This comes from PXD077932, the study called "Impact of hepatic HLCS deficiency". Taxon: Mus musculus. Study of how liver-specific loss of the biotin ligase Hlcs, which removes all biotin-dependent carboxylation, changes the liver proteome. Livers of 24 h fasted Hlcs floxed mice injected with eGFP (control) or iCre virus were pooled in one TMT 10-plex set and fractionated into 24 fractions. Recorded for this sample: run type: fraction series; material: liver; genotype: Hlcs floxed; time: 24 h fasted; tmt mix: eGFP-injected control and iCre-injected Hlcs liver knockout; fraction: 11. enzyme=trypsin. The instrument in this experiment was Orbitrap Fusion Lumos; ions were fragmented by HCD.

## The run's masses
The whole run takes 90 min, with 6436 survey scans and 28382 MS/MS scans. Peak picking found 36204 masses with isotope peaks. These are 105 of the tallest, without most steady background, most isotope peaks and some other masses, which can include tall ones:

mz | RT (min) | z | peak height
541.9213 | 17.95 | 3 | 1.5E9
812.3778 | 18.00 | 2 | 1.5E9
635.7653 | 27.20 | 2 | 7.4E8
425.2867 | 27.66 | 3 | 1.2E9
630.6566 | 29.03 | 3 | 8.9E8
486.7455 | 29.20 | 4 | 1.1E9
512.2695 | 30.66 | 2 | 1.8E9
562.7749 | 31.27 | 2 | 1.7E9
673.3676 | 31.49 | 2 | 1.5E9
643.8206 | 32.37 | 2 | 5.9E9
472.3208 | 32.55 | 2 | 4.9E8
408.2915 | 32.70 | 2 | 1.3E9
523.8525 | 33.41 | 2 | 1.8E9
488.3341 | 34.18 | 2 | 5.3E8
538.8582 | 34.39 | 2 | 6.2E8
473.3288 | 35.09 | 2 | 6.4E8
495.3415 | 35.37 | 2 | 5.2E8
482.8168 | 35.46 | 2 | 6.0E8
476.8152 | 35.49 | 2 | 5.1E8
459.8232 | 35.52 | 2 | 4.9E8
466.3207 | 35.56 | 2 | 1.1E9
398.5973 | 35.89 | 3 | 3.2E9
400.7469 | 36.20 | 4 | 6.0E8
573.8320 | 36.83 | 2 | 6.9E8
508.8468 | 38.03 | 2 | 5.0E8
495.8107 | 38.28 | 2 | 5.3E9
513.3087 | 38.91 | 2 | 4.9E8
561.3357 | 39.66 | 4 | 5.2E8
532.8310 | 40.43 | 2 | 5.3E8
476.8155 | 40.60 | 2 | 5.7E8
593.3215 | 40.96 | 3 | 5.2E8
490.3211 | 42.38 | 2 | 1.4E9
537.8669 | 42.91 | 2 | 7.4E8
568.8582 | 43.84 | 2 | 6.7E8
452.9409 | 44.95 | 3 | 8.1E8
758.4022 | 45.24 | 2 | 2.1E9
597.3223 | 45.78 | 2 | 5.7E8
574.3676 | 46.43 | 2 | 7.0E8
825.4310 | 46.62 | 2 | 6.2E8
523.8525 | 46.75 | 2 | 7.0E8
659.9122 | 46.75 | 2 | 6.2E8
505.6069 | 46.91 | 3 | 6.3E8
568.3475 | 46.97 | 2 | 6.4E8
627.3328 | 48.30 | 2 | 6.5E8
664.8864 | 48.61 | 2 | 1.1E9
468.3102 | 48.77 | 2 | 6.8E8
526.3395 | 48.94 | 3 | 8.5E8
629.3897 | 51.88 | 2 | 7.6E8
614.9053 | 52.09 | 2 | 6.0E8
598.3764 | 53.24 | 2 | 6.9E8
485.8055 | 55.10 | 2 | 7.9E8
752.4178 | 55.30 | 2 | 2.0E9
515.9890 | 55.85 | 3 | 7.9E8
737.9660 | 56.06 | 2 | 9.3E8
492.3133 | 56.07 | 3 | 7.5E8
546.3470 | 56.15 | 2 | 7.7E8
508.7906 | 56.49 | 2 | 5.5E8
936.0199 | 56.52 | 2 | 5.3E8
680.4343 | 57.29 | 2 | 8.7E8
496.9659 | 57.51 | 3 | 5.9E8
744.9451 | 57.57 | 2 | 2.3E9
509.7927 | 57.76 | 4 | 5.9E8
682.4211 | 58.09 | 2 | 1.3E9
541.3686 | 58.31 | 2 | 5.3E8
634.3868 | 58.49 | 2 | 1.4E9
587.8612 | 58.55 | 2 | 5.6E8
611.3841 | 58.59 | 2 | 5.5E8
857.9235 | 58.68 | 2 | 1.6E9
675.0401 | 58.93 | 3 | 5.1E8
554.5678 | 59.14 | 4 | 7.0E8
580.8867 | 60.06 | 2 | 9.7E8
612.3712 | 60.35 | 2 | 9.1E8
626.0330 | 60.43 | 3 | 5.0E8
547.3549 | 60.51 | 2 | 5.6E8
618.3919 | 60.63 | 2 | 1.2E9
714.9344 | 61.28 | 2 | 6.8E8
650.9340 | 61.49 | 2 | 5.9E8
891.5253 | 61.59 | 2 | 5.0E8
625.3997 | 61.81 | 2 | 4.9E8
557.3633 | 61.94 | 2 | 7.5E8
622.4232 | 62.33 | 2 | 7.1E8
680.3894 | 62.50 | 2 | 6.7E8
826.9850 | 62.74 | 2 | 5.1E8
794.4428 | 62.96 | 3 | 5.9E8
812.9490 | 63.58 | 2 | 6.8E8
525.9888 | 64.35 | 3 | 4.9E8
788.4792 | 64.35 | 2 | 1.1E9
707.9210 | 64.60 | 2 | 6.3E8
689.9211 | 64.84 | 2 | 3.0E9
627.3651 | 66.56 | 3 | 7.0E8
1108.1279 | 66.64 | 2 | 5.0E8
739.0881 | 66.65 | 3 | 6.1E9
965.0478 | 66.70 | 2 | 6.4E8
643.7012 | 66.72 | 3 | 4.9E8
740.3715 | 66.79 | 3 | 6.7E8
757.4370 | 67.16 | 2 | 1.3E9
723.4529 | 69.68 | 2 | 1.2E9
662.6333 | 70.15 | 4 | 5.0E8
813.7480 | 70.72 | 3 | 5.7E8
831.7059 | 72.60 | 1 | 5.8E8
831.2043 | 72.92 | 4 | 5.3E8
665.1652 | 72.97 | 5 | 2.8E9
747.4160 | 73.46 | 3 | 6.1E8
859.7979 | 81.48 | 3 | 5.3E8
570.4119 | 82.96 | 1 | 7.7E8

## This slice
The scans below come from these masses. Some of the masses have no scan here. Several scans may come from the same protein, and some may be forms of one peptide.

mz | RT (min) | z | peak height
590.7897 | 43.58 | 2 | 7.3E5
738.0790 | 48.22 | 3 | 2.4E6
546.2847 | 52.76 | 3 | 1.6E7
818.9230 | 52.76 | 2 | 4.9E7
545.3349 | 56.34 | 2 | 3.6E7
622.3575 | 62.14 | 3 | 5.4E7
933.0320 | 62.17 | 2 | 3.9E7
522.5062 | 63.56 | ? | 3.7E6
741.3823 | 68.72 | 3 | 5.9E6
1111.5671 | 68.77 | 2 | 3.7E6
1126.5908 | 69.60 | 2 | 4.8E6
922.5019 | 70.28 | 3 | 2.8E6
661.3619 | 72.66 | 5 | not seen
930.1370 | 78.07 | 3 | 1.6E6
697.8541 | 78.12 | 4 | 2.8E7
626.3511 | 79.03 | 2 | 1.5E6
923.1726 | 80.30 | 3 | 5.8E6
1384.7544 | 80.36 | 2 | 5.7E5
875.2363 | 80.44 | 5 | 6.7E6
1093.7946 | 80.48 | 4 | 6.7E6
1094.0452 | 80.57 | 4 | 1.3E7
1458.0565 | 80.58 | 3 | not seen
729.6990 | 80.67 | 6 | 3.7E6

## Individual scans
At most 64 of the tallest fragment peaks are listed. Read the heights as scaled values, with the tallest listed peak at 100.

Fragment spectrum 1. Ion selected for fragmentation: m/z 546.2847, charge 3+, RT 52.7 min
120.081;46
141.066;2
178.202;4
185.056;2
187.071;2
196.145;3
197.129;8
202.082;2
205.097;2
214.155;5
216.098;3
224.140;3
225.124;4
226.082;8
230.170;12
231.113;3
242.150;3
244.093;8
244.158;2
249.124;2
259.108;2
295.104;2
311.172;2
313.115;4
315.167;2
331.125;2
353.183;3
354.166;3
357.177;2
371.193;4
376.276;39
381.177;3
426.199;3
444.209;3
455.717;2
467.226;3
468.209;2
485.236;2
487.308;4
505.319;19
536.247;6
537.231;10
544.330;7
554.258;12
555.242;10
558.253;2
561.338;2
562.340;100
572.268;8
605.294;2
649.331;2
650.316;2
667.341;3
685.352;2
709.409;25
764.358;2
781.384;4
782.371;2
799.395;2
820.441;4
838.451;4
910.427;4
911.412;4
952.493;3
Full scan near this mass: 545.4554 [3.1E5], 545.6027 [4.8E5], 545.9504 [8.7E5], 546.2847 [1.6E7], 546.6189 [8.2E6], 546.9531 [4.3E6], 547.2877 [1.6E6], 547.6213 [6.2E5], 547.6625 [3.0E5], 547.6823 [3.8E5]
Best match: QLENSLNEFGEK(tmt) (0.99)
Peaks accounted for:
y1 376.276
y2 505.319
y3 562.340
y4 709.409
y5 838.451
y6 952.493
b2 242.150
b3 371.193
b4 485.236
b5 572.268
b6 685.352
b7 799.395
y2-H2O 487.308
y2-H2O^2 244.158
y3-H2O 544.330
y5-H2O 820.441
b2-H2O 224.140
b2-NH3 225.124
b3-H2O 353.183
b3-NH3 354.166
b4-H2O 467.226
b4-NH3 468.209
b5-H2O 554.258
b5-NH3 555.242
b6-H2O 667.341
b7-H2O 781.384
b7-NH3 782.371
b8-H2O 910.427
b8-NH3 911.412
a2 214.155
int(GE) 187.071
int(NS) 202.082
int(FG) 205.097
int(EN-CO) 216.098
int(EN-H2O) 226.082
int(EN) 244.093
int(ENS-H2O) 313.115
int(NSL) 315.167
int(ENS) 331.125
int(LEN) 357.177
int(LENS) 444.209
F immonium 120.081
cleaved tag 230.170

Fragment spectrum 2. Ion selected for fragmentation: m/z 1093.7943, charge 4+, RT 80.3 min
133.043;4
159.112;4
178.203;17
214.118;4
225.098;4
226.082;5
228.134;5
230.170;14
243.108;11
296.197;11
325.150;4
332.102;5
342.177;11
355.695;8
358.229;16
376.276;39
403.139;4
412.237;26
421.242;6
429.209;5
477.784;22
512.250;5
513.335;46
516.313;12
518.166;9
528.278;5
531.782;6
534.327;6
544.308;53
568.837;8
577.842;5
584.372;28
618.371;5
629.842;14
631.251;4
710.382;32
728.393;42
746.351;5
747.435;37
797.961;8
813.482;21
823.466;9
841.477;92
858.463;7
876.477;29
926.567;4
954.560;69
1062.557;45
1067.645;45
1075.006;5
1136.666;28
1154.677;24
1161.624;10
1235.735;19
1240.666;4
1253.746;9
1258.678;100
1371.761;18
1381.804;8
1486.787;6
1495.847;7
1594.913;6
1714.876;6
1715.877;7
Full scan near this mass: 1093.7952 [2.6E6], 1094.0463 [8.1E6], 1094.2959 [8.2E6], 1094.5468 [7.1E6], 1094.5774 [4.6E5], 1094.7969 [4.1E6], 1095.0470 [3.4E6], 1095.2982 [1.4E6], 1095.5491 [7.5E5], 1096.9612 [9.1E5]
Best match: (tmt)-GAWPSILLSVQNVIDC(cam)GNAGSC(cam)EGGNDLPVWEYAHK(tmt) (0.99)
Peaks accounted for:
y1 376.276
y2 513.335
y3 584.372
y4 747.435
y5 876.477
y6 1062.557
y6^2 531.782
y7 1161.624
y8 1258.678
y8^2 629.842
y9 1371.761
y10 1486.787
y13 1714.876
b2 358.229
b3 544.308
b5 728.393
b6 841.477
b7 954.560
b8 1067.645
b9 1154.677
b10 1253.746
b11 1381.804
b12 1495.847
b13 1594.913
y5-H2O 858.463
y8-H2O 1240.666
b5-H2O 710.382
b6-H2O 823.466
b9-H2O 1136.666
b10-H2O 1235.735
a3 516.313
a6 813.482
a7 926.567
int(NV) 214.118
int(VQ) 228.134
int(QN) 243.108
int(C(cam)GN) 332.102
int(VQN) 342.177
int(C(cam)GNA) 403.139
int(SVQN) 429.209
int(PVWE) 512.250
int(PVWEYA) 746.351
C(cam) immonium 133.043
cleaved tag 230.170
y13 13C 1715.877

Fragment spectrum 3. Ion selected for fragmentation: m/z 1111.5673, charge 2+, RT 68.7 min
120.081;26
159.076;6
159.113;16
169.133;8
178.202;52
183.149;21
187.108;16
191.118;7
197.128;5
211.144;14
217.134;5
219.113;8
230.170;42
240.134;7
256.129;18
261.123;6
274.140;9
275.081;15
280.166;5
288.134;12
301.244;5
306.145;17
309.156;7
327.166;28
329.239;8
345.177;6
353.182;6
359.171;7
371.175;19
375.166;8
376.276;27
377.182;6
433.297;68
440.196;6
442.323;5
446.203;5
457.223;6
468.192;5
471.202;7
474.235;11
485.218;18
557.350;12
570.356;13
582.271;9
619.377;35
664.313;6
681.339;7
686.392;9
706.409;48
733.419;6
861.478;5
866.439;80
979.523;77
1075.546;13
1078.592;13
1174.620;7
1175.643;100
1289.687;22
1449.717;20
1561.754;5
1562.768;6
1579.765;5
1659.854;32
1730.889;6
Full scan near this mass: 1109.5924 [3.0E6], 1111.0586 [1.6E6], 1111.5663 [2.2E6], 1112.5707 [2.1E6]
Best match: SVSAFAPIC(cam)NPVLC(cam)SWGK(tmt) (0.99)
Peaks accounted for:
y1 376.276
y2 433.297
y3 619.377
y4 706.409
y5 866.439
y6 979.523
y7 1078.592
y8 1175.643
y9 1289.687
y10 1449.717
y12 1659.854
y13 1730.889
b2 187.108
b3 274.140
b4 345.177
b3-H2O 256.129
b4-H2O 327.166
b5-H2O 474.235
a2 159.113
int(SA) 159.076
int(PV-CO) 169.133
int(PI-CO) 183.149
int(AF-CO) 191.118
int(PV) 197.128
int(PI) 211.144
int(AF) 219.113
int(C(cam)N) 275.081
int(SAF-H2O) 288.134
int(SAF) 306.145
int(PIC(cam)) 371.175
int(SAFA) 377.182
int(C(cam)NPV) 471.202
int(PIC(cam)N) 485.218
int(PIC(cam)NP) 582.271
int(PIC(cam)NPV) 681.339
F immonium 120.081
cleaved tag 230.170

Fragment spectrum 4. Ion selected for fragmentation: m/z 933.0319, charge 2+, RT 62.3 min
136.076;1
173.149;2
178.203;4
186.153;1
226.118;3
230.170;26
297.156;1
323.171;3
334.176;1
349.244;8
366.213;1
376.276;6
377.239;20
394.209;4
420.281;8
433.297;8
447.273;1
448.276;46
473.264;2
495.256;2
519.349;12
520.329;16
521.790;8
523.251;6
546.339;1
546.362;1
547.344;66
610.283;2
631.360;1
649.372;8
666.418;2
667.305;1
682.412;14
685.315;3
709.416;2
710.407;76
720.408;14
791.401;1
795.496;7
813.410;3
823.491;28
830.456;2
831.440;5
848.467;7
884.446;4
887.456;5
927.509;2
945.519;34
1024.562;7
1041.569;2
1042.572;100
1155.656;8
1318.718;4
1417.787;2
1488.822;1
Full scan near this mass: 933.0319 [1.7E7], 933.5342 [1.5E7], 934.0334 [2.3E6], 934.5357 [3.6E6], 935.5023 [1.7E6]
Best match: (tmt)-FAVYLPPQAESGK(tmt) (0.99)
Peaks accounted for:
y1 376.276
y2 433.297
y3 520.329
y4 649.372
y5 720.408
y6 848.467
y7 945.519
y7^2 473.264
y8 1042.572
y8^2 521.790
y9 1155.656
y10 1318.718
y11 1417.787
y12 1488.822
b1 377.239
b2 448.276
b3 547.344
b4 710.407
b5 823.491
y4-H2O 631.360
y6-H2O 830.456
y6-NH3 831.440
y7-H2O 927.509
y8-H2O 1024.562
a1 349.244
a2 420.281
a3 519.349
a4 682.412
a5 795.496
int(PQ) 226.118
int(PQA) 297.156
int(PPQ) 323.171
int(AVY) 334.176
int(PPQA) 394.209
int(PPQAE) 523.251
int(PPQAES) 610.283
Y immonium 136.076
cleaved tag 230.170

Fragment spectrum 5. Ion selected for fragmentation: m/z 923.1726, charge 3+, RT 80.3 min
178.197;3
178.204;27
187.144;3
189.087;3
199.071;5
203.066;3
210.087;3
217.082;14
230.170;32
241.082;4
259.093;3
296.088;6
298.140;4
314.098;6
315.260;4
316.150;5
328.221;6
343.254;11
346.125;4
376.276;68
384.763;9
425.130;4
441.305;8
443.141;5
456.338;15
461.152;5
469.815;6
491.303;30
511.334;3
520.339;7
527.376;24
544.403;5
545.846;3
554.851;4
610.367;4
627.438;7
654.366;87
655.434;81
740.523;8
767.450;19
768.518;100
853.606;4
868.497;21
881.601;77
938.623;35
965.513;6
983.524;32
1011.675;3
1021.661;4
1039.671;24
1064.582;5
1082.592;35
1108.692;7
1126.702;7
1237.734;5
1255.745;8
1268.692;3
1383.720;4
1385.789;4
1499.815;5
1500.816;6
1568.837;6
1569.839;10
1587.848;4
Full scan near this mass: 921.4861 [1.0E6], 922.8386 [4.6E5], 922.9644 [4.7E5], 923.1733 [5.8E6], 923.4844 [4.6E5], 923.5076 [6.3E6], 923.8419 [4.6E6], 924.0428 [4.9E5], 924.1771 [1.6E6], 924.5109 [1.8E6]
Best match: (tmt)-LLAQLLGTSEEDSVVDTIYDK(tmt) (0.99)
Peaks accounted for:
y1 376.276
y2 491.303
y3 654.366
y4 767.450
y5 868.497
y6 983.524
y7 1082.592
y9 1268.692
y10 1383.720
b1 343.254
b2 456.338
b3 527.376
b4 655.434
b5 768.518
b6 881.601
b7 938.623
b8 1039.671
b9 1126.702
b10 1255.745
b12 1499.815
y6-H2O 965.513
y7-H2O 1064.582
b8-H2O 1021.661
b9-H2O 1108.692
b10-H2O 1237.734
b13-H2O 1568.837
a1 315.260
a4 627.438
a5 740.523
a6 853.606
a8 1011.675
int(TS) 189.087
int(SE-H2O) 199.071
int(DS) 203.066
int(SE) 217.082
int(EE-H2O) 241.082
int(EE) 259.093
int(VDT-H2O) 298.140
int(VDT) 316.150
int(SEE) 346.125
int(SEED) 461.152
cleaved tag 230.170
b12 13C 1500.816
b13-H2O 13C 1569.839

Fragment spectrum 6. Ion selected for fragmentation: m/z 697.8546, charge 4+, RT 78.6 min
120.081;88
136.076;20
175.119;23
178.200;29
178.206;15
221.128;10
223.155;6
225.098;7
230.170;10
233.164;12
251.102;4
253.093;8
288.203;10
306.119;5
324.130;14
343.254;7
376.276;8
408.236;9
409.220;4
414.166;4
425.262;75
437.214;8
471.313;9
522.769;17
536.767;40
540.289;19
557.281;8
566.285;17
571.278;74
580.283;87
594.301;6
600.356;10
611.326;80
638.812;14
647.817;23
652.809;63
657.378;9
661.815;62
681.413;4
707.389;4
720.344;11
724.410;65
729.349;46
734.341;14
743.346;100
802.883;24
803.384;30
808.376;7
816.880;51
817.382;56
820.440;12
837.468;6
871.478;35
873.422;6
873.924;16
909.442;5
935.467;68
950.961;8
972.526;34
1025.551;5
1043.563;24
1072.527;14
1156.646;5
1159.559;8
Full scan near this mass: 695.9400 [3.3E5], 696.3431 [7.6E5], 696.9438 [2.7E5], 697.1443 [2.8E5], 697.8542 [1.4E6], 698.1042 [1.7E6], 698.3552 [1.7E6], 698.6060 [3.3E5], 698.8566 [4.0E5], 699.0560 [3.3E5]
Best match: (tmt)-LQEGYDHSYYFIATFIADHIR (0.99)
Peaks accounted for:
y1 175.119
y2 288.203
y3 425.262
y4 540.289
y5 611.326
y6 724.410
y7 871.478
y8 972.526
y9 1043.563
y10 1156.646
b1 343.254
b2 471.313
b3 600.356
b4 657.378
b5 820.440
b6 935.467
b7 1072.527
b7^2 536.767
b8 1159.559
b8^2 580.283
b9^2 661.815
b10^2 743.346
b11^2 816.880
b12^2 873.422
y3-NH3 408.236
y5-NH3 594.301
y6-NH3 707.389
y9-H2O 1025.551
b8-H2O^2 571.278
b9-H2O^2 652.809
b10-H2O^2 734.341
int(HS) 225.098
int(SY) 251.102
int(DH) 253.093
int(ADH) 324.130
int(SYY) 414.166
int(IADH) 437.214
F immonium 120.081
Y immonium 136.076
cleaved tag 230.170
b11^2 13C 817.382

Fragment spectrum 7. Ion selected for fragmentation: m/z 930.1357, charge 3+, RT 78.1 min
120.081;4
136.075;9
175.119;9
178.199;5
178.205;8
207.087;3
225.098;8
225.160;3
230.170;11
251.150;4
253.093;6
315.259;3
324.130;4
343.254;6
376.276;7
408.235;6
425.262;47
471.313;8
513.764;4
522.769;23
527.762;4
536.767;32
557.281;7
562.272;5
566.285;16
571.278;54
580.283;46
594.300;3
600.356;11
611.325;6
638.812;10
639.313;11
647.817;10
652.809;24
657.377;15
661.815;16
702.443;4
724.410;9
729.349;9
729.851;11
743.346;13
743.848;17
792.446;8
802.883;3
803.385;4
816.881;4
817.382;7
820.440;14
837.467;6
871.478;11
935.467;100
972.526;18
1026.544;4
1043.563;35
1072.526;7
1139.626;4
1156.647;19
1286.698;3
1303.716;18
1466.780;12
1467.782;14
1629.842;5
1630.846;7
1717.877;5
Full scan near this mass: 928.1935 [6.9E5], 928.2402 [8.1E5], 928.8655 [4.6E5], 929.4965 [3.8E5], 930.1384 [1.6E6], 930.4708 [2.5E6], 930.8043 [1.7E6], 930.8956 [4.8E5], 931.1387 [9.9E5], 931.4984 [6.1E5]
Same neutral mass as scan 6, at another charge. Recurring here: scan 6's y1, y3, y5, y6, y7, y8, y9 and y10.
Best match: (tmt)-LQEGYDHSYYFIATFIADHIR (0.99)
Peaks accounted for:
y1 175.119
y3 425.262
y5 611.325
y6 724.410
y7 871.478
y8 972.526
y9 1043.563
y10 1156.647
y11 1303.716
y12 1466.780
y13 1629.842
b1 343.254
b2 471.313
b3 600.356
b4 657.377
b5 820.440
b6 935.467
b7 1072.526
b7^2 536.767
b8^2 580.283
b9^2 661.815
b10^2 743.346
b11^2 816.881
y3-NH3 408.235
y5-NH3 594.300
y9-NH3 1026.544
y10-NH3 1139.626
y11-NH3 1286.698
b7-H2O^2 527.762
b8-H2O^2 571.278
b9-H2O^2 652.809
a1 315.259
a5 792.446
int(HS-H2O) 207.087
int(HS) 225.098
int(HI) 251.150
int(DH) 253.093
int(ADH) 324.130
F immonium 120.081
Y immonium 136.075
cleaved tag 230.170
b10^2 13C 743.848
b11^2 13C 817.382
y12 13C 1467.782
y13 13C 1630.846

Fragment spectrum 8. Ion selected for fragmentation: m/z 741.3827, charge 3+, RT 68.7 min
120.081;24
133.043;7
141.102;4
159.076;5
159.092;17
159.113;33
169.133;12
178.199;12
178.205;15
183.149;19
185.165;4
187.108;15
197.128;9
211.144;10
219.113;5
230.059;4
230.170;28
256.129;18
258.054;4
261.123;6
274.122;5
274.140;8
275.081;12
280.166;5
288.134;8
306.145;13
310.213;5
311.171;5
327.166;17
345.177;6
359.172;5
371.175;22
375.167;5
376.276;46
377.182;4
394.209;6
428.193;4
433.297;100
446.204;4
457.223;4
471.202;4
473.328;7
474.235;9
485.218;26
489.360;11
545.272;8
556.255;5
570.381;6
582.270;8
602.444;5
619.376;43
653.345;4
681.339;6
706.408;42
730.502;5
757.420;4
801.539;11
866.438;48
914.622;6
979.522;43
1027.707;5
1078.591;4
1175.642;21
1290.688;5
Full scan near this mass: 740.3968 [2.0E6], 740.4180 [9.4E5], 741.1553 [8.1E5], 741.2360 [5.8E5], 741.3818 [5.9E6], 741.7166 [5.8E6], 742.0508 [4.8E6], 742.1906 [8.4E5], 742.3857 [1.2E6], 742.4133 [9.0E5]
The same neutral mass as scan 3, at another charge and at about the same time. The peaks in common include that scan's y1, y2, y3, y4, y5, y6, y7 and y8.
Best match: SVSAFAPIC(cam)NPVLC(cam)SWGK(tmt) (0.99)
Peaks accounted for:
y1 376.276
y2 433.297
y3 619.376
y4 706.408
y5 866.438
y6 979.522
y7 1078.591
y8 1175.642
b2 187.108
b3 274.140
b4 345.177
b3-H2O 256.129
b4-H2O 327.166
b5-H2O 474.235
b6-H2O 545.272
a2 159.113
int(SA) 159.076
int(PV-CO) 169.133
int(PI-CO) 183.149
int(PV) 197.128
int(PI) 211.144
int(AF) 219.113
int(IC(cam)) 274.122
int(C(cam)N) 275.081
int(SAF-H2O) 288.134
int(SAF) 306.145
int(PVL) 310.213
int(NPV) 311.171
int(PIC(cam)) 371.175
int(SAFA) 377.182
int(C(cam)NPV) 471.202
int(PIC(cam)N) 485.218
int(PIC(cam)NP) 582.270
int(PIC(cam)NPV) 681.339
F immonium 120.081
C(cam) immonium 133.043
W immonium 159.092
cleaved tag 230.170

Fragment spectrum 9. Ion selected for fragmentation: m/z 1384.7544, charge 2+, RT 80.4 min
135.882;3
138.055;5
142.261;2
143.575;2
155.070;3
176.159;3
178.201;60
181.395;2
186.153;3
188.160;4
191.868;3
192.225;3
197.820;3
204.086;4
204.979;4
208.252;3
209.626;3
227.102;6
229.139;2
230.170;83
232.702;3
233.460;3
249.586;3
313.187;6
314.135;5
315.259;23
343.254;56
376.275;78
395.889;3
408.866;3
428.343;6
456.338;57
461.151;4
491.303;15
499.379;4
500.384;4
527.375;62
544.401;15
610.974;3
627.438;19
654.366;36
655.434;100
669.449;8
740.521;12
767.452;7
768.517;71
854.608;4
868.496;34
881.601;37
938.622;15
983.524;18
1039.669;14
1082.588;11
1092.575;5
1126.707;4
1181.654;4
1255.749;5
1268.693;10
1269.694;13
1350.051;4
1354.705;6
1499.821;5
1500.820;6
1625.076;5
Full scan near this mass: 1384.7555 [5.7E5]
Best match: (tmt)-LLAQLLGTSEEDSVVDTIYDK(tmt) as its M+1 isotope (0.99)
Peaks accounted for:
y1 376.275
y2 491.303
y3 654.366
y4 767.452
y5 868.496
y6 983.524
y7 1082.588
y8 1181.654
y9 1268.693
b1 343.254
b2 456.338
b3 527.375
b4 655.434
b5 768.517
b6 881.601
b7 938.622
b8 1039.669
b9 1126.707
b10 1255.749
b12 1499.821
a1 315.259
a2 428.343
a3 499.379
a4 627.438
a5 740.521
int(LAQ) 313.187
int(SEED) 461.151
cleaved tag 230.170
a3 13C 500.384
y9 13C 1269.694
b12 13C 1500.820

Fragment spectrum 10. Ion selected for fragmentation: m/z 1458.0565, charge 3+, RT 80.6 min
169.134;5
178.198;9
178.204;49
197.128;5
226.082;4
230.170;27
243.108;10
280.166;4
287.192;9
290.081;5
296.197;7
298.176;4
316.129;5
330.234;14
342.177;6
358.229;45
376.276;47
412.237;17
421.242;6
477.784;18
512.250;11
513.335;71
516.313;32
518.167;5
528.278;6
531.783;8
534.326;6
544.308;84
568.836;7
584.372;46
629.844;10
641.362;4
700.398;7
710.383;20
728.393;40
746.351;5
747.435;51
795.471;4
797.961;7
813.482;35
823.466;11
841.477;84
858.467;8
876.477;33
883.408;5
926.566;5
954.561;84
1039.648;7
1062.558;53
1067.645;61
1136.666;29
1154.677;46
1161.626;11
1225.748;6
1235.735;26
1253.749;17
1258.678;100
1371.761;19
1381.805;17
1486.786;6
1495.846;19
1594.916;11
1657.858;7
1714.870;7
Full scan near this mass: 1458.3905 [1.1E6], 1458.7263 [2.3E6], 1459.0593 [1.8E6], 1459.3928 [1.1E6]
Same neutral mass as scan 2, in a different charge state and at about the same time. The peaks in common include scan 2's y6, y6^2, y7, y8, y8^2, y9, y10 and y13.
Best match: (tmt)-GAWPSILLSVQNVIDC(cam)GNAGSC(cam)EGGNDLPVWEYAHK(tmt) (0.99)
Peaks accounted for:
y1 376.276
y2 513.335
y3 584.372
y4 747.435
y5 876.477
y6 1062.558
y6^2 531.783
y7 1161.626
y8 1258.678
y8^2 629.844
y9 1371.761
y10 1486.786
y12 1657.858
y13 1714.870
b1 287.192
b2 358.229
b3 544.308
b4 641.362
b5 728.393
b6 841.477
b7 954.561
b8 1067.645
b9 1154.677
b10 1253.749
b11 1381.805
b12 1495.846
b13 1594.916
y5-H2O 858.467
b5-H2O 710.383
b6-H2O 823.466
b9-H2O 1136.666
b10-H2O 1235.735
a2 330.234
a3 516.313
a5 700.398
a6 813.482
a7 926.566
a8 1039.648
a10 1225.748
int(PV-CO) 169.134
int(PV) 197.128
int(QN) 243.108
int(PSI-H2O) 280.166
int(C(cam)E) 290.081
int(PSI) 298.176
int(WE) 316.129
int(VQN) 342.177
int(PVWE) 512.250
int(PVWEYA) 746.351
cleaved tag 230.170

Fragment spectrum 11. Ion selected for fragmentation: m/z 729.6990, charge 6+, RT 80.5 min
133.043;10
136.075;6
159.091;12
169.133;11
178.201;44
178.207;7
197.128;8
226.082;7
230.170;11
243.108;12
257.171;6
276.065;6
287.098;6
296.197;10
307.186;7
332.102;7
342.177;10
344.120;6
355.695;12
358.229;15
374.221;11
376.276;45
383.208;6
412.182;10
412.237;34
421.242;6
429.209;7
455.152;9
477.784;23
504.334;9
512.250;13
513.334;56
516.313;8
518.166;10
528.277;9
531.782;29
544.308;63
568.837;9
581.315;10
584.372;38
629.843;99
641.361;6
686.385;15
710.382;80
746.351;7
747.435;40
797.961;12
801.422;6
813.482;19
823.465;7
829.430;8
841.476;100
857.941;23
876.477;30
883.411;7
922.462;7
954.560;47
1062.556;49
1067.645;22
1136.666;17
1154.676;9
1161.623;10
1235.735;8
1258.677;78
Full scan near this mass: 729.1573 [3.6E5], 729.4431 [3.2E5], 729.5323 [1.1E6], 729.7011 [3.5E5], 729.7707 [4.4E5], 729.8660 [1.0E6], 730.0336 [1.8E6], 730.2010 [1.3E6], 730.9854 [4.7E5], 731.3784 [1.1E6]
Best match: (tmt)-GAWPSILLSVQNVIDC(cam)GNAGSC(cam)EGGNDLPVWEYAHK(tmt) as its M+1 isotope (0.98)
Peaks accounted for:
y1 376.276
y2 513.334
y2^2 257.171
y3 584.372
y4 747.435
y4^2 374.221
y5 876.477
y6 1062.556
y6^2 531.782
y7 1161.623
y7^2 581.315
y8 1258.677
y8^2 629.843
y9^2 686.385
y12^2 829.430
y13^2 857.941
y14^2 922.462
b2 358.229
b3 544.308
b4 641.361
b6 841.476
b7 954.560
b8 1067.645
b9 1154.676
b5-H2O 710.382
b6-H2O 823.465
b9-H2O 1136.666
b10-H2O 1235.735
a3 516.313
a6 813.482
int(PV-CO) 169.133
int(PV) 197.128
int(QN) 243.108
int(DC(cam)) 276.065
int(GND) 287.098
int(C(cam)GN) 332.102
int(VQN) 342.177
int(GGND) 344.120
int(PVW) 383.208
int(SVQN) 429.209
int(PVWE) 512.250
int(PVWEYA) 746.351
C(cam) immonium 133.043
Y immonium 136.075
W immonium 159.091
cleaved tag 230.170

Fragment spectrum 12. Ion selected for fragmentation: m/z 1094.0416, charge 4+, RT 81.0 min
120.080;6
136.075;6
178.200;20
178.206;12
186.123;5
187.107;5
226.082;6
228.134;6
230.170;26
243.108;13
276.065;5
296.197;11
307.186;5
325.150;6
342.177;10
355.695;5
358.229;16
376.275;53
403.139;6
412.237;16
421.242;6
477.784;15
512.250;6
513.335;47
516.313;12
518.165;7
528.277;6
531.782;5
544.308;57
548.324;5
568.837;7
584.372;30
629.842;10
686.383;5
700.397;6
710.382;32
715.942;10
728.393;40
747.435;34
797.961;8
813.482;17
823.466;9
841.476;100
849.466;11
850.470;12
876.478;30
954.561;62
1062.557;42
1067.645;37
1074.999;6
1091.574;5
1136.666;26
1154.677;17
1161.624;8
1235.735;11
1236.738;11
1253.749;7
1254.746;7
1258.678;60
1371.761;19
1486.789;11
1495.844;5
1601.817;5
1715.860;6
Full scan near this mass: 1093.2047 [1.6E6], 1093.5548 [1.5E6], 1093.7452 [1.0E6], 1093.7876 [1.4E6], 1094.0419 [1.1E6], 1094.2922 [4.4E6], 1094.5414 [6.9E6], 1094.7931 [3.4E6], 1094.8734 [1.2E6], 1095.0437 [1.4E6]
Against scan 2, this peptide measures about 0.99 Da heavier. Shared peaks include scan 2's y5, y6, y6^2, y7, y8, y8^2, y9 and y10. Shifted by that mass: scan 2's y13 to 1715.860.
Best match: (tmt)-GAWPSILLSVQNVIDC(cam)GNAGSC(cam)EGGN(deam)DLPVWEYAHK(tmt) (0.95)
Peaks accounted for:
y1 376.275
y2 513.335
y3 584.372
y4 747.435
y5 876.478
y6 1062.557
y6^2 531.782
y7 1161.624
y8 1258.678
y8^2 629.842
y9 1371.761
y9^2 686.383
y10 1486.789
y11 1601.817
y13 1715.860
y17^2 1074.999
b2 358.229
b3 544.308
b5 728.393
b6 841.476
b7 954.561
b8 1067.645
b9 1154.677
b10 1253.749
b12 1495.844
b5-H2O 710.382
b6-H2O 823.466
b9-H2O 1136.666
b10-H2O 1235.735
a3 516.313
a5 700.397
a6 813.482
int(SV) 187.107
int(VQ) 228.134
int(QN) 243.108
int(DC(cam)) 276.065
int(VQN) 342.177
int(C(cam)GNA) 403.139
int(PVWE) 512.250
Y immonium 136.075
cleaved tag 230.170
b10-H2O 13C 1236.738
b10 13C 1254.746

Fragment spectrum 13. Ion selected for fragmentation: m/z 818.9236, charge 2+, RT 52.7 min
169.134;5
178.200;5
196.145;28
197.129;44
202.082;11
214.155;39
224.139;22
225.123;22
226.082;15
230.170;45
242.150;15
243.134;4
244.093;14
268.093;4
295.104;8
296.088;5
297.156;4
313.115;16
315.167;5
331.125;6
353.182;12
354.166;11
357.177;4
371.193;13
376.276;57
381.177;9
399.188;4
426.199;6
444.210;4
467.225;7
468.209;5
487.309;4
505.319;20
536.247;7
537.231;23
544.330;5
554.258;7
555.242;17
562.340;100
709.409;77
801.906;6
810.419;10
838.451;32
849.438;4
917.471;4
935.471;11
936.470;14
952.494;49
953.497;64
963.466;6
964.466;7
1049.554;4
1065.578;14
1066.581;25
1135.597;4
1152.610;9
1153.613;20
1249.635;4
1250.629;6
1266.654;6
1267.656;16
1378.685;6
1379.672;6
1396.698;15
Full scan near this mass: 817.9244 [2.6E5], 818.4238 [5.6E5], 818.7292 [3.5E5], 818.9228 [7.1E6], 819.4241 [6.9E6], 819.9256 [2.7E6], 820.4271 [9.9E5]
The same neutral mass as scan 1, in a different charge state and at about the same time. Shared peaks include that scan's b2, b3, y1, y2, y3, y4, y5 and y6.
Best match: QLENSLNEFGEK(tmt) (0.99)
Peaks accounted for:
y1 376.276
y2 505.319
y3 562.340
y4 709.409
y5 838.451
y6 952.494
y7 1065.578
y8 1152.610
y9 1266.654
b2 242.150
b3 371.193
y2-H2O 487.309
y3-H2O 544.330
y6-NH3 935.471
y9-NH3 1249.635
b2-H2O 224.139
b2-NH3 225.123
b3-H2O 353.182
b3-NH3 354.166
b4-H2O 467.225
b4-NH3 468.209
b5-H2O 554.258
b5-NH3 555.242
a2 214.155
int(NS) 202.082
int(EN-H2O) 226.082
int(LE) 243.134
int(EN) 244.093
int(NSL-H2O) 297.156
int(ENS-H2O) 313.115
int(NSL) 315.167
int(ENS) 331.125
int(LEN) 357.177
int(LENS) 444.210
cleaved tag 230.170

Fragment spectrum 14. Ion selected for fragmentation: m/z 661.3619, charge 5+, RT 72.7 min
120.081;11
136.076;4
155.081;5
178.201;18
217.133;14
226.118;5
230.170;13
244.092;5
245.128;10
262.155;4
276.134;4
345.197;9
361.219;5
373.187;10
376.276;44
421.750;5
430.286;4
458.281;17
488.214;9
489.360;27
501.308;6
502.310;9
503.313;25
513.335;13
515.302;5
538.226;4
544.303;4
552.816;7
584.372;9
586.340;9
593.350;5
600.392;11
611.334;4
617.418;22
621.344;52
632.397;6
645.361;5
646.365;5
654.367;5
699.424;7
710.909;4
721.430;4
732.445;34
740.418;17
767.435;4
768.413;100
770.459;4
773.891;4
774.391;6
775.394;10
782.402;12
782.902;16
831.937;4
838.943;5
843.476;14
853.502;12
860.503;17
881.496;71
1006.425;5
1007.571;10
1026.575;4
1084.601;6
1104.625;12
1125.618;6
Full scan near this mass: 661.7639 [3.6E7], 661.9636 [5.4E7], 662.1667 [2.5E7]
Best match: (tmt)-DIIQGEHLGRGTRTHIYSGTLLDYK(tmt) as its M+1 isotope (0.70) / (tmt)-DIIQ(deam)GEHLGRGTRTHIYSGTLLDYK(tmt) (0.05) / anything else (0.25)
Peaks accounted for (best match):
y1 376.276
y3 654.367
b1 345.197
b2 458.281
b4 699.424
a2 430.286
Y immonium 136.076
cleaved tag 230.170

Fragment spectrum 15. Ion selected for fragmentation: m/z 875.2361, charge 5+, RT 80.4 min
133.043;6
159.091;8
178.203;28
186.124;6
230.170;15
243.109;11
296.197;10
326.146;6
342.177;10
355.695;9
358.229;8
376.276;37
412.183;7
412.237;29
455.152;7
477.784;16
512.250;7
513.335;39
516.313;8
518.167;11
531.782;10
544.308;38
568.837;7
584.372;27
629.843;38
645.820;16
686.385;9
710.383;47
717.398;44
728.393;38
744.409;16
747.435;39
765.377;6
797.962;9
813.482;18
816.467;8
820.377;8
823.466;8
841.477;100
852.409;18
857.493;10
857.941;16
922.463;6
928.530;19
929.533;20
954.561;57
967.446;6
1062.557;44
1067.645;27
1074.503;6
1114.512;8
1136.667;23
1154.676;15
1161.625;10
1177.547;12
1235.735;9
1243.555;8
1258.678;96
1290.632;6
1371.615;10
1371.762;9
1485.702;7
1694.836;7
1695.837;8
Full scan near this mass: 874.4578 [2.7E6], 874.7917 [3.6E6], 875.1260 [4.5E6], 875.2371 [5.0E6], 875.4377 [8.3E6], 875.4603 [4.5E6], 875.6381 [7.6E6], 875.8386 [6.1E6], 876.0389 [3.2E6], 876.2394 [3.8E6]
Same neutral mass as scan 10, in a different charge state and at about the same time. The peaks in common include that scan's y3, y4, y6, y6^2, y7, y8, y8^2 and y9.
Best match: (tmt)-GAWPSILLSVQNVIDC(cam)GNAGSC(cam)EGGNDLPVWEYAHK(tmt) (0.99)
Peaks accounted for:
y1 376.276
y2 513.335
y3 584.372
y4 747.435
y6 1062.557
y6^2 531.782
y7 1161.625
y8 1258.678
y8^2 629.843
y9 1371.762
y9^2 686.385
y13^2 857.941
y14^2 922.463
y17^2 1074.503
b2 358.229
b3 544.308
b5 728.393
b6 841.477
b7 954.561
b8 1067.645
b9 1154.676
b5-H2O 710.383
b6-H2O 823.466
b9-H2O 1136.667
b10-H2O 1235.735
a3 516.313
a6 813.482
int(QN) 243.109
int(VQN) 342.177
int(PVWE) 512.250
C(cam) immonium 133.043
W immonium 159.091
cleaved tag 230.170

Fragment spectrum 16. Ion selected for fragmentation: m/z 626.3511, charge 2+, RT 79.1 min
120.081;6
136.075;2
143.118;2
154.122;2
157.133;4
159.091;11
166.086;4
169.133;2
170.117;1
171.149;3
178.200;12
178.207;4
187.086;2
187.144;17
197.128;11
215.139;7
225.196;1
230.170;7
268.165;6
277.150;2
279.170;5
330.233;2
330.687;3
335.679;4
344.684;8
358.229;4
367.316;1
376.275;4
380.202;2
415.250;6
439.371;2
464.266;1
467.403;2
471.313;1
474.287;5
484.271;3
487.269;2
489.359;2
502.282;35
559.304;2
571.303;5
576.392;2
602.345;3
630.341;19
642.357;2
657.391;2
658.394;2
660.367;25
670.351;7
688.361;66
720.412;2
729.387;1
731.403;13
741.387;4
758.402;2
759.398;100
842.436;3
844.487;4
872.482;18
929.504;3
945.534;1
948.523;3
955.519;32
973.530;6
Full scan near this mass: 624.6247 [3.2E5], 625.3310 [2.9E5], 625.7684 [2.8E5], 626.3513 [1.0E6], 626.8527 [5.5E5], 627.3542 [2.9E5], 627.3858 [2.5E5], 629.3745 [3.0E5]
Best match: (tmt)-GAGSWALTLF (0.99)
Peaks accounted for:
y1 166.086
y2 279.170
b2 358.229
b3 415.250
b4 502.282
b5 688.361
b6 759.398
b7 872.482
b8 973.530
b4-H2O 484.271
b5-H2O 670.351
b6-H2O 741.387
b8-H2O 955.519
a2 330.233
a4 474.287
a5 660.367
a6 731.403
a7 844.487
a8 945.534
int(LT-CO) 187.144
int(LT-H2O) 197.128
int(LT) 215.139
F immonium 120.081
W immonium 159.091
cleaved tag 230.170

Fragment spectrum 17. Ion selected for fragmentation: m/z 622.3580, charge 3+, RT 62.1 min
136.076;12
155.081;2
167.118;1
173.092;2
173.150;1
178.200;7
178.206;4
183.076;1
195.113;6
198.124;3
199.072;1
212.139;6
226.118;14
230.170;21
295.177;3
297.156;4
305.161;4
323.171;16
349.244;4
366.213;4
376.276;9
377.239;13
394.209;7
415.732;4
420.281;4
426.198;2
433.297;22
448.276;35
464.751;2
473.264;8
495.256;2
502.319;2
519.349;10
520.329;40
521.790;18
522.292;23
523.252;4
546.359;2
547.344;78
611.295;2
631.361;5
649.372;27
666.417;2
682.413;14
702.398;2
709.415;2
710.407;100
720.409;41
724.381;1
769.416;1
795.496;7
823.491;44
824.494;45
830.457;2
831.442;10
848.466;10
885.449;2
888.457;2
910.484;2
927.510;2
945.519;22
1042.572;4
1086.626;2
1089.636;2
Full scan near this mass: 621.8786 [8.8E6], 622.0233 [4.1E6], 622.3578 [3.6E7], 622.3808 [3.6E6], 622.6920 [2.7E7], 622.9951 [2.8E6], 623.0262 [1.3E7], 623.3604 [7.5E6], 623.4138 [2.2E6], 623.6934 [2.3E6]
The same neutral mass as scan 4, at another charge and at about the same time. The peaks in common include that scan's y3, y4, y5, y6, y7, y7^2, y8 and y8^2.
Best match: (tmt)-FAVYLPPQAESGK(tmt) (0.99)
Peaks accounted for:
y1 376.276
y2 433.297
y3 520.329
y4 649.372
y5 720.409
y6 848.466
y7 945.519
y7^2 473.264
y8 1042.572
y8^2 521.790
b1 377.239
b2 448.276
b3 547.344
b4 710.407
b5 823.491
y3-H2O 502.319
y4-H2O 631.361
y5-H2O 702.398
y6-H2O 830.457
y6-NH3 831.442
y6-H2O^2 415.732
y7-H2O 927.510
y7-NH3^2 464.751
a1 349.244
a2 420.281
a3 519.349
a4 682.413
a5 795.496
int(PP-CO) 167.118
int(PP) 195.113
int(PQ-CO) 198.124
int(PQ) 226.118
int(PQA) 297.156
int(PPQ) 323.171
int(PPQA) 394.209
int(PQAE) 426.198
int(PPQAE) 523.252
Y immonium 136.076
cleaved tag 230.170
y8^2 13C 522.292
b5 13C 824.494

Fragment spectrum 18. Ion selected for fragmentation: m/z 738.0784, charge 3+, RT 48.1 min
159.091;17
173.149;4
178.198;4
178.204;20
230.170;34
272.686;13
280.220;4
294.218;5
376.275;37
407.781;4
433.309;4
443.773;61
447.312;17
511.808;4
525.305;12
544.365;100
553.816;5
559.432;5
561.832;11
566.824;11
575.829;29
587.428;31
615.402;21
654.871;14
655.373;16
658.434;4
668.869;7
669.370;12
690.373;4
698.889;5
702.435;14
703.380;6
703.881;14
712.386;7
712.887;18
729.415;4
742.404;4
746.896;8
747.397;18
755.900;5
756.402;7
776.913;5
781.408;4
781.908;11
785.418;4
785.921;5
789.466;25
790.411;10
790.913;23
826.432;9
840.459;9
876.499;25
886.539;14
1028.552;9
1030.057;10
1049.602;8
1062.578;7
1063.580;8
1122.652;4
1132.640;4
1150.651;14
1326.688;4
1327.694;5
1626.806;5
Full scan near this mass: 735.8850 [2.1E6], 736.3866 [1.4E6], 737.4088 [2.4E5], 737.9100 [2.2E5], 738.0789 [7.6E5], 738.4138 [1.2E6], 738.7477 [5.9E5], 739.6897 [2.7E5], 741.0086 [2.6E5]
Best match: (tmt)-K(tmt)PSDYTWSSSAPAK(tmt) (0.99)
Peaks accounted for:
y1 376.275
y2 447.312
y3 544.365
y3^2 272.686
y4 615.402
y5 702.435
y6 789.466
y7 876.499
y8 1062.578
y10 1326.688
b1 587.428
b1^2 294.218
b4 886.539
b4^2 443.773
b5 1049.602
b5^2 525.305
b6 1150.651
b6^2 575.829
b7^2 668.869
b8^2 712.386
b9^2 755.900
b6-H2O 1132.640
b6-H2O^2 566.824
b8-H2O^2 703.380
b9-H2O^2 746.896
b10-H2O^2 790.411
a1 559.432
a6 1122.652
W immonium 159.091
cleaved tag 230.170
b9^2 13C 756.402
y8 13C 1063.580
y10 13C 1327.694

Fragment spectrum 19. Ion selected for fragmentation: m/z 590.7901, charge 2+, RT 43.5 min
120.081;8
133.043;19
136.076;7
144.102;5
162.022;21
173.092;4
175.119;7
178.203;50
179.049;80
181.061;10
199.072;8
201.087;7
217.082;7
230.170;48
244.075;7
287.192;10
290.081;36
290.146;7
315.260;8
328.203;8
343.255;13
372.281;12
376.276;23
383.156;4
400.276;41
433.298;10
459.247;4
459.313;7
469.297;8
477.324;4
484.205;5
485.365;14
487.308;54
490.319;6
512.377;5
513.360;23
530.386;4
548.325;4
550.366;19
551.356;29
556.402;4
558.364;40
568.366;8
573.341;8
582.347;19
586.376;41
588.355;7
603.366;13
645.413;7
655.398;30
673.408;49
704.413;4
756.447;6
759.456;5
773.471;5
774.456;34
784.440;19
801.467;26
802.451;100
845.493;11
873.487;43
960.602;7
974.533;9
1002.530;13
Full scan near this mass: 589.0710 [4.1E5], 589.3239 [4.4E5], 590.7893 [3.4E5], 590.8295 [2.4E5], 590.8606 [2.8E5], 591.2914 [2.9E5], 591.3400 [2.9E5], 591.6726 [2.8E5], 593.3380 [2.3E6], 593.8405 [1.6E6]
Best match: (tmt)-GLSVSEAEC(cam) (0.99)
Peaks accounted for:
y1 179.049
b1 287.192
b2 400.276
b3 487.308
b4 586.376
b5 673.408
b6 802.451
b7 873.487
b8 1002.530
y2-H2O 290.081
b3-H2O 469.297
b4-H2O 568.366
b5-H2O 655.398
b6-H2O 784.440
a2 372.281
a3 459.313
a5 645.413
a6 774.456
a7 845.493
a8 974.533
int(EA-CO) 173.092
int(SE-H2O) 199.072
int(EA) 201.087
int(SE) 217.082
C(cam) immonium 133.043
cleaved tag 230.170

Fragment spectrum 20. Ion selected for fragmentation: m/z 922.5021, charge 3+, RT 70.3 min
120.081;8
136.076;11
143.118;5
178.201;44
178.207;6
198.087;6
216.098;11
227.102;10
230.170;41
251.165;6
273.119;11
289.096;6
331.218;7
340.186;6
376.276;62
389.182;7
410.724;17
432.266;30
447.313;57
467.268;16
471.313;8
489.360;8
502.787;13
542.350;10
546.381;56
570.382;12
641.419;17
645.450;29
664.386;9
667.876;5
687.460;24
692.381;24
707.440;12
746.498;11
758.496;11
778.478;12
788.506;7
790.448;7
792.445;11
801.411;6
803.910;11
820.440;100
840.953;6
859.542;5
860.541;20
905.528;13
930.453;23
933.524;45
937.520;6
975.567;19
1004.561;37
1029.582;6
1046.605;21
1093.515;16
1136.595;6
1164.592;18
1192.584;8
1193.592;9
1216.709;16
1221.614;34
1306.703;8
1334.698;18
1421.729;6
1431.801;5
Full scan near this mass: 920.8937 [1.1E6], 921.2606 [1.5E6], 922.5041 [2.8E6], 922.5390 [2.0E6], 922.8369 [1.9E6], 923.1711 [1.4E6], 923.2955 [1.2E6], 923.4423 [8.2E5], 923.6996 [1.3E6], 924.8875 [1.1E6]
Best match: (tmt)-TTPYQIAC(cam)GISQGLADNTVVAK(tmt) (0.99)
Peaks accounted for:
y1 376.276
y2 447.313
y3 546.381
y4 645.450
y5 746.498
y6 860.541
y7 975.567
y8 1046.605
y10 1216.709
y12 1431.801
b1 331.218
b2 432.266
b4 692.381
b5 820.440
b6 933.524
b7 1004.561
b8 1164.592
b9 1221.614
b10 1334.698
b11 1421.729
y8-NH3 1029.582
y14-H2O^2 792.445
a4 664.386
a6 905.528
a8 1136.595
a10 1306.703
int(SQ-H2O) 198.087
int(SQ) 216.098
int(SQG) 273.119
int(AC(cam)G) 289.096
int(PYQ) 389.182
Y immonium 136.076
cleaved tag 230.170

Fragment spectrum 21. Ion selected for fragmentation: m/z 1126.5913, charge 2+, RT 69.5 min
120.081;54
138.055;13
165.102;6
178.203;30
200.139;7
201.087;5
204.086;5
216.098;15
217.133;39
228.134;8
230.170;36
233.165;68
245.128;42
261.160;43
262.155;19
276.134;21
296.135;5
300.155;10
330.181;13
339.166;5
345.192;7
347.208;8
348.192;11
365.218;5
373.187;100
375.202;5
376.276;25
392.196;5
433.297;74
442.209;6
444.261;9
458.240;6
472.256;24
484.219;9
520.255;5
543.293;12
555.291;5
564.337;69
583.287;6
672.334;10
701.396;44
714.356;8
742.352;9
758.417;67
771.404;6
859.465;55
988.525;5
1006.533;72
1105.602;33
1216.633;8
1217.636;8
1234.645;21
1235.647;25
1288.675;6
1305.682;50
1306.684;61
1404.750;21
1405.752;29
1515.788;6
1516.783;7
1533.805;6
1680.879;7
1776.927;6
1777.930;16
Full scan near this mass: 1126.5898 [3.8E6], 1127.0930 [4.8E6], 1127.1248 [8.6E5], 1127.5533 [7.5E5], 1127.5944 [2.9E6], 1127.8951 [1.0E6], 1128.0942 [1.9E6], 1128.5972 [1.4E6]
Best match: FLSQPFQVAEVFTGHMGK(tmt) (0.99)
Peaks accounted for:
y1 376.276
y2 433.297
y3 564.337
y4 701.396
y5 758.417
y6 859.465
y7 1006.533
y8 1105.602
y9 1234.645
y10 1305.682
y11 1404.750
y14 1776.927
b2 261.160
b3 348.192
y7-H2O 988.525
y9-H2O 1216.633
y12-NH3 1515.788
b3-H2O 330.181
b4-H2O 458.240
b5-H2O 555.291
a2 233.165
int(QV-CO) 200.139
int(AE) 201.087
int(SQ) 216.098
int(PF-CO) 217.133
int(QV) 228.134
int(PF) 245.128
int(FQ) 276.134
int(TGH) 296.135
int(VAE) 300.155
int(QPF) 373.187
int(FQV) 375.202
int(PFQV) 472.256
int(PFQVA) 543.293
int(PFQVAE) 672.334
F immonium 120.081
cleaved tag 230.170
y9-H2O 13C 1217.636
y9 13C 1235.647
y10 13C 1306.684
y11 13C 1405.752
y12-NH3 13C 1516.783

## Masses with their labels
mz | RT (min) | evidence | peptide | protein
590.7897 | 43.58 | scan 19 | (tmt)-GLSVSEAEC(cam) | Mtarc1
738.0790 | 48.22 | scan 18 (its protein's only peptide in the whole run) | (tmt)-K(tmt)PSDYTWSSSAPAK(tmt) | Asb13 (rests on one peptide)
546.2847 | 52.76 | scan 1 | QLENSLNEFGEK(tmt) | Tars1
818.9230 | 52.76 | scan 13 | QLENSLNEFGEK(tmt) | Tars1
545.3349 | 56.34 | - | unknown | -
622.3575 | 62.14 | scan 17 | (tmt)-FAVYLPPQAESGK(tmt) | Esd
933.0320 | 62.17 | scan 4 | (tmt)-FAVYLPPQAESGK(tmt) | Esd
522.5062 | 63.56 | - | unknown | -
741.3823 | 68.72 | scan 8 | SVSAFAPIC(cam)NPVLC(cam)SWGK(tmt) | Esd
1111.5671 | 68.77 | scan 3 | SVSAFAPIC(cam)NPVLC(cam)SWGK(tmt) | Esd
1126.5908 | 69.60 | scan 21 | FLSQPFQVAEVFTGHMGK(tmt) | Atp5f1b
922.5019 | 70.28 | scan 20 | (tmt)-TTPYQIAC(cam)GISQGLADNTVVAK(tmt) | Tars1
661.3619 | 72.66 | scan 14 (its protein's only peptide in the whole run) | (tmt)-DIIQGEHLGRGTRTHIYSGTLLDYK(tmt) as its M+1 isotope (uncertain) | Jak1, if the peptide is right (rests on one peptide)
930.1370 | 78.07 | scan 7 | (tmt)-LQEGYDHSYYFIATFIADHIR | Esd
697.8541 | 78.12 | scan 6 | (tmt)-LQEGYDHSYYFIATFIADHIR | Esd
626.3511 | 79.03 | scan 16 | (tmt)-GAGSWALTLF | Mtarc1
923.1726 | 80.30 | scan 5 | (tmt)-LLAQLLGTSEEDSVVDTIYDK(tmt) | Myg1
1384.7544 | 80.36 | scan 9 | (tmt)-LLAQLLGTSEEDSVVDTIYDK(tmt) as its M+1 isotope | Myg1
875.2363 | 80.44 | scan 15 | (tmt)-GAWPSILLSVQNVIDC(cam)GNAGSC(cam)EGGNDLPVWEYAHK(tmt) | Ctsz
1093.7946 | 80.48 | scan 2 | (tmt)-GAWPSILLSVQNVIDC(cam)GNAGSC(cam)EGGNDLPVWEYAHK(tmt) | Ctsz
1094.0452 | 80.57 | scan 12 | (tmt)-GAWPSILLSVQNVIDC(cam)GNAGSC(cam)EGGN(deam)DLPVWEYAHK(tmt) | Ctsz
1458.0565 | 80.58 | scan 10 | (tmt)-GAWPSILLSVQNVIDC(cam)GNAGSC(cam)EGGNDLPVWEYAHK(tmt) | Ctsz
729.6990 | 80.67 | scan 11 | (tmt)-GAWPSILLSVQNVIDC(cam)GNAGSC(cam)EGGNDLPVWEYAHK(tmt) as its M+1 isotope | Ctsz

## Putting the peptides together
- Scans 1, 13 and 20: 2 peptides of Threonine--tRNA ligase 1, cytoplasmic (Tars1, Q9D0R2). These scans cover residues 99-120 and 517-528 of its 722 residues.
- Scans 3, 4, 6, 7, 8 and 17: 3 peptides of S-formylglutathione hydrolase (Esd, Q9R0P3). These scans cover residues 32-44, 168-185 and 254-274 of its 282 residues.
- Scans 16 and 19: 2 peptides of Mitochondrial amidoxime-reducing component 1 (Mtarc1, Q9CW42). These scans cover residues 2-11 and 74-82 of its 340 residues.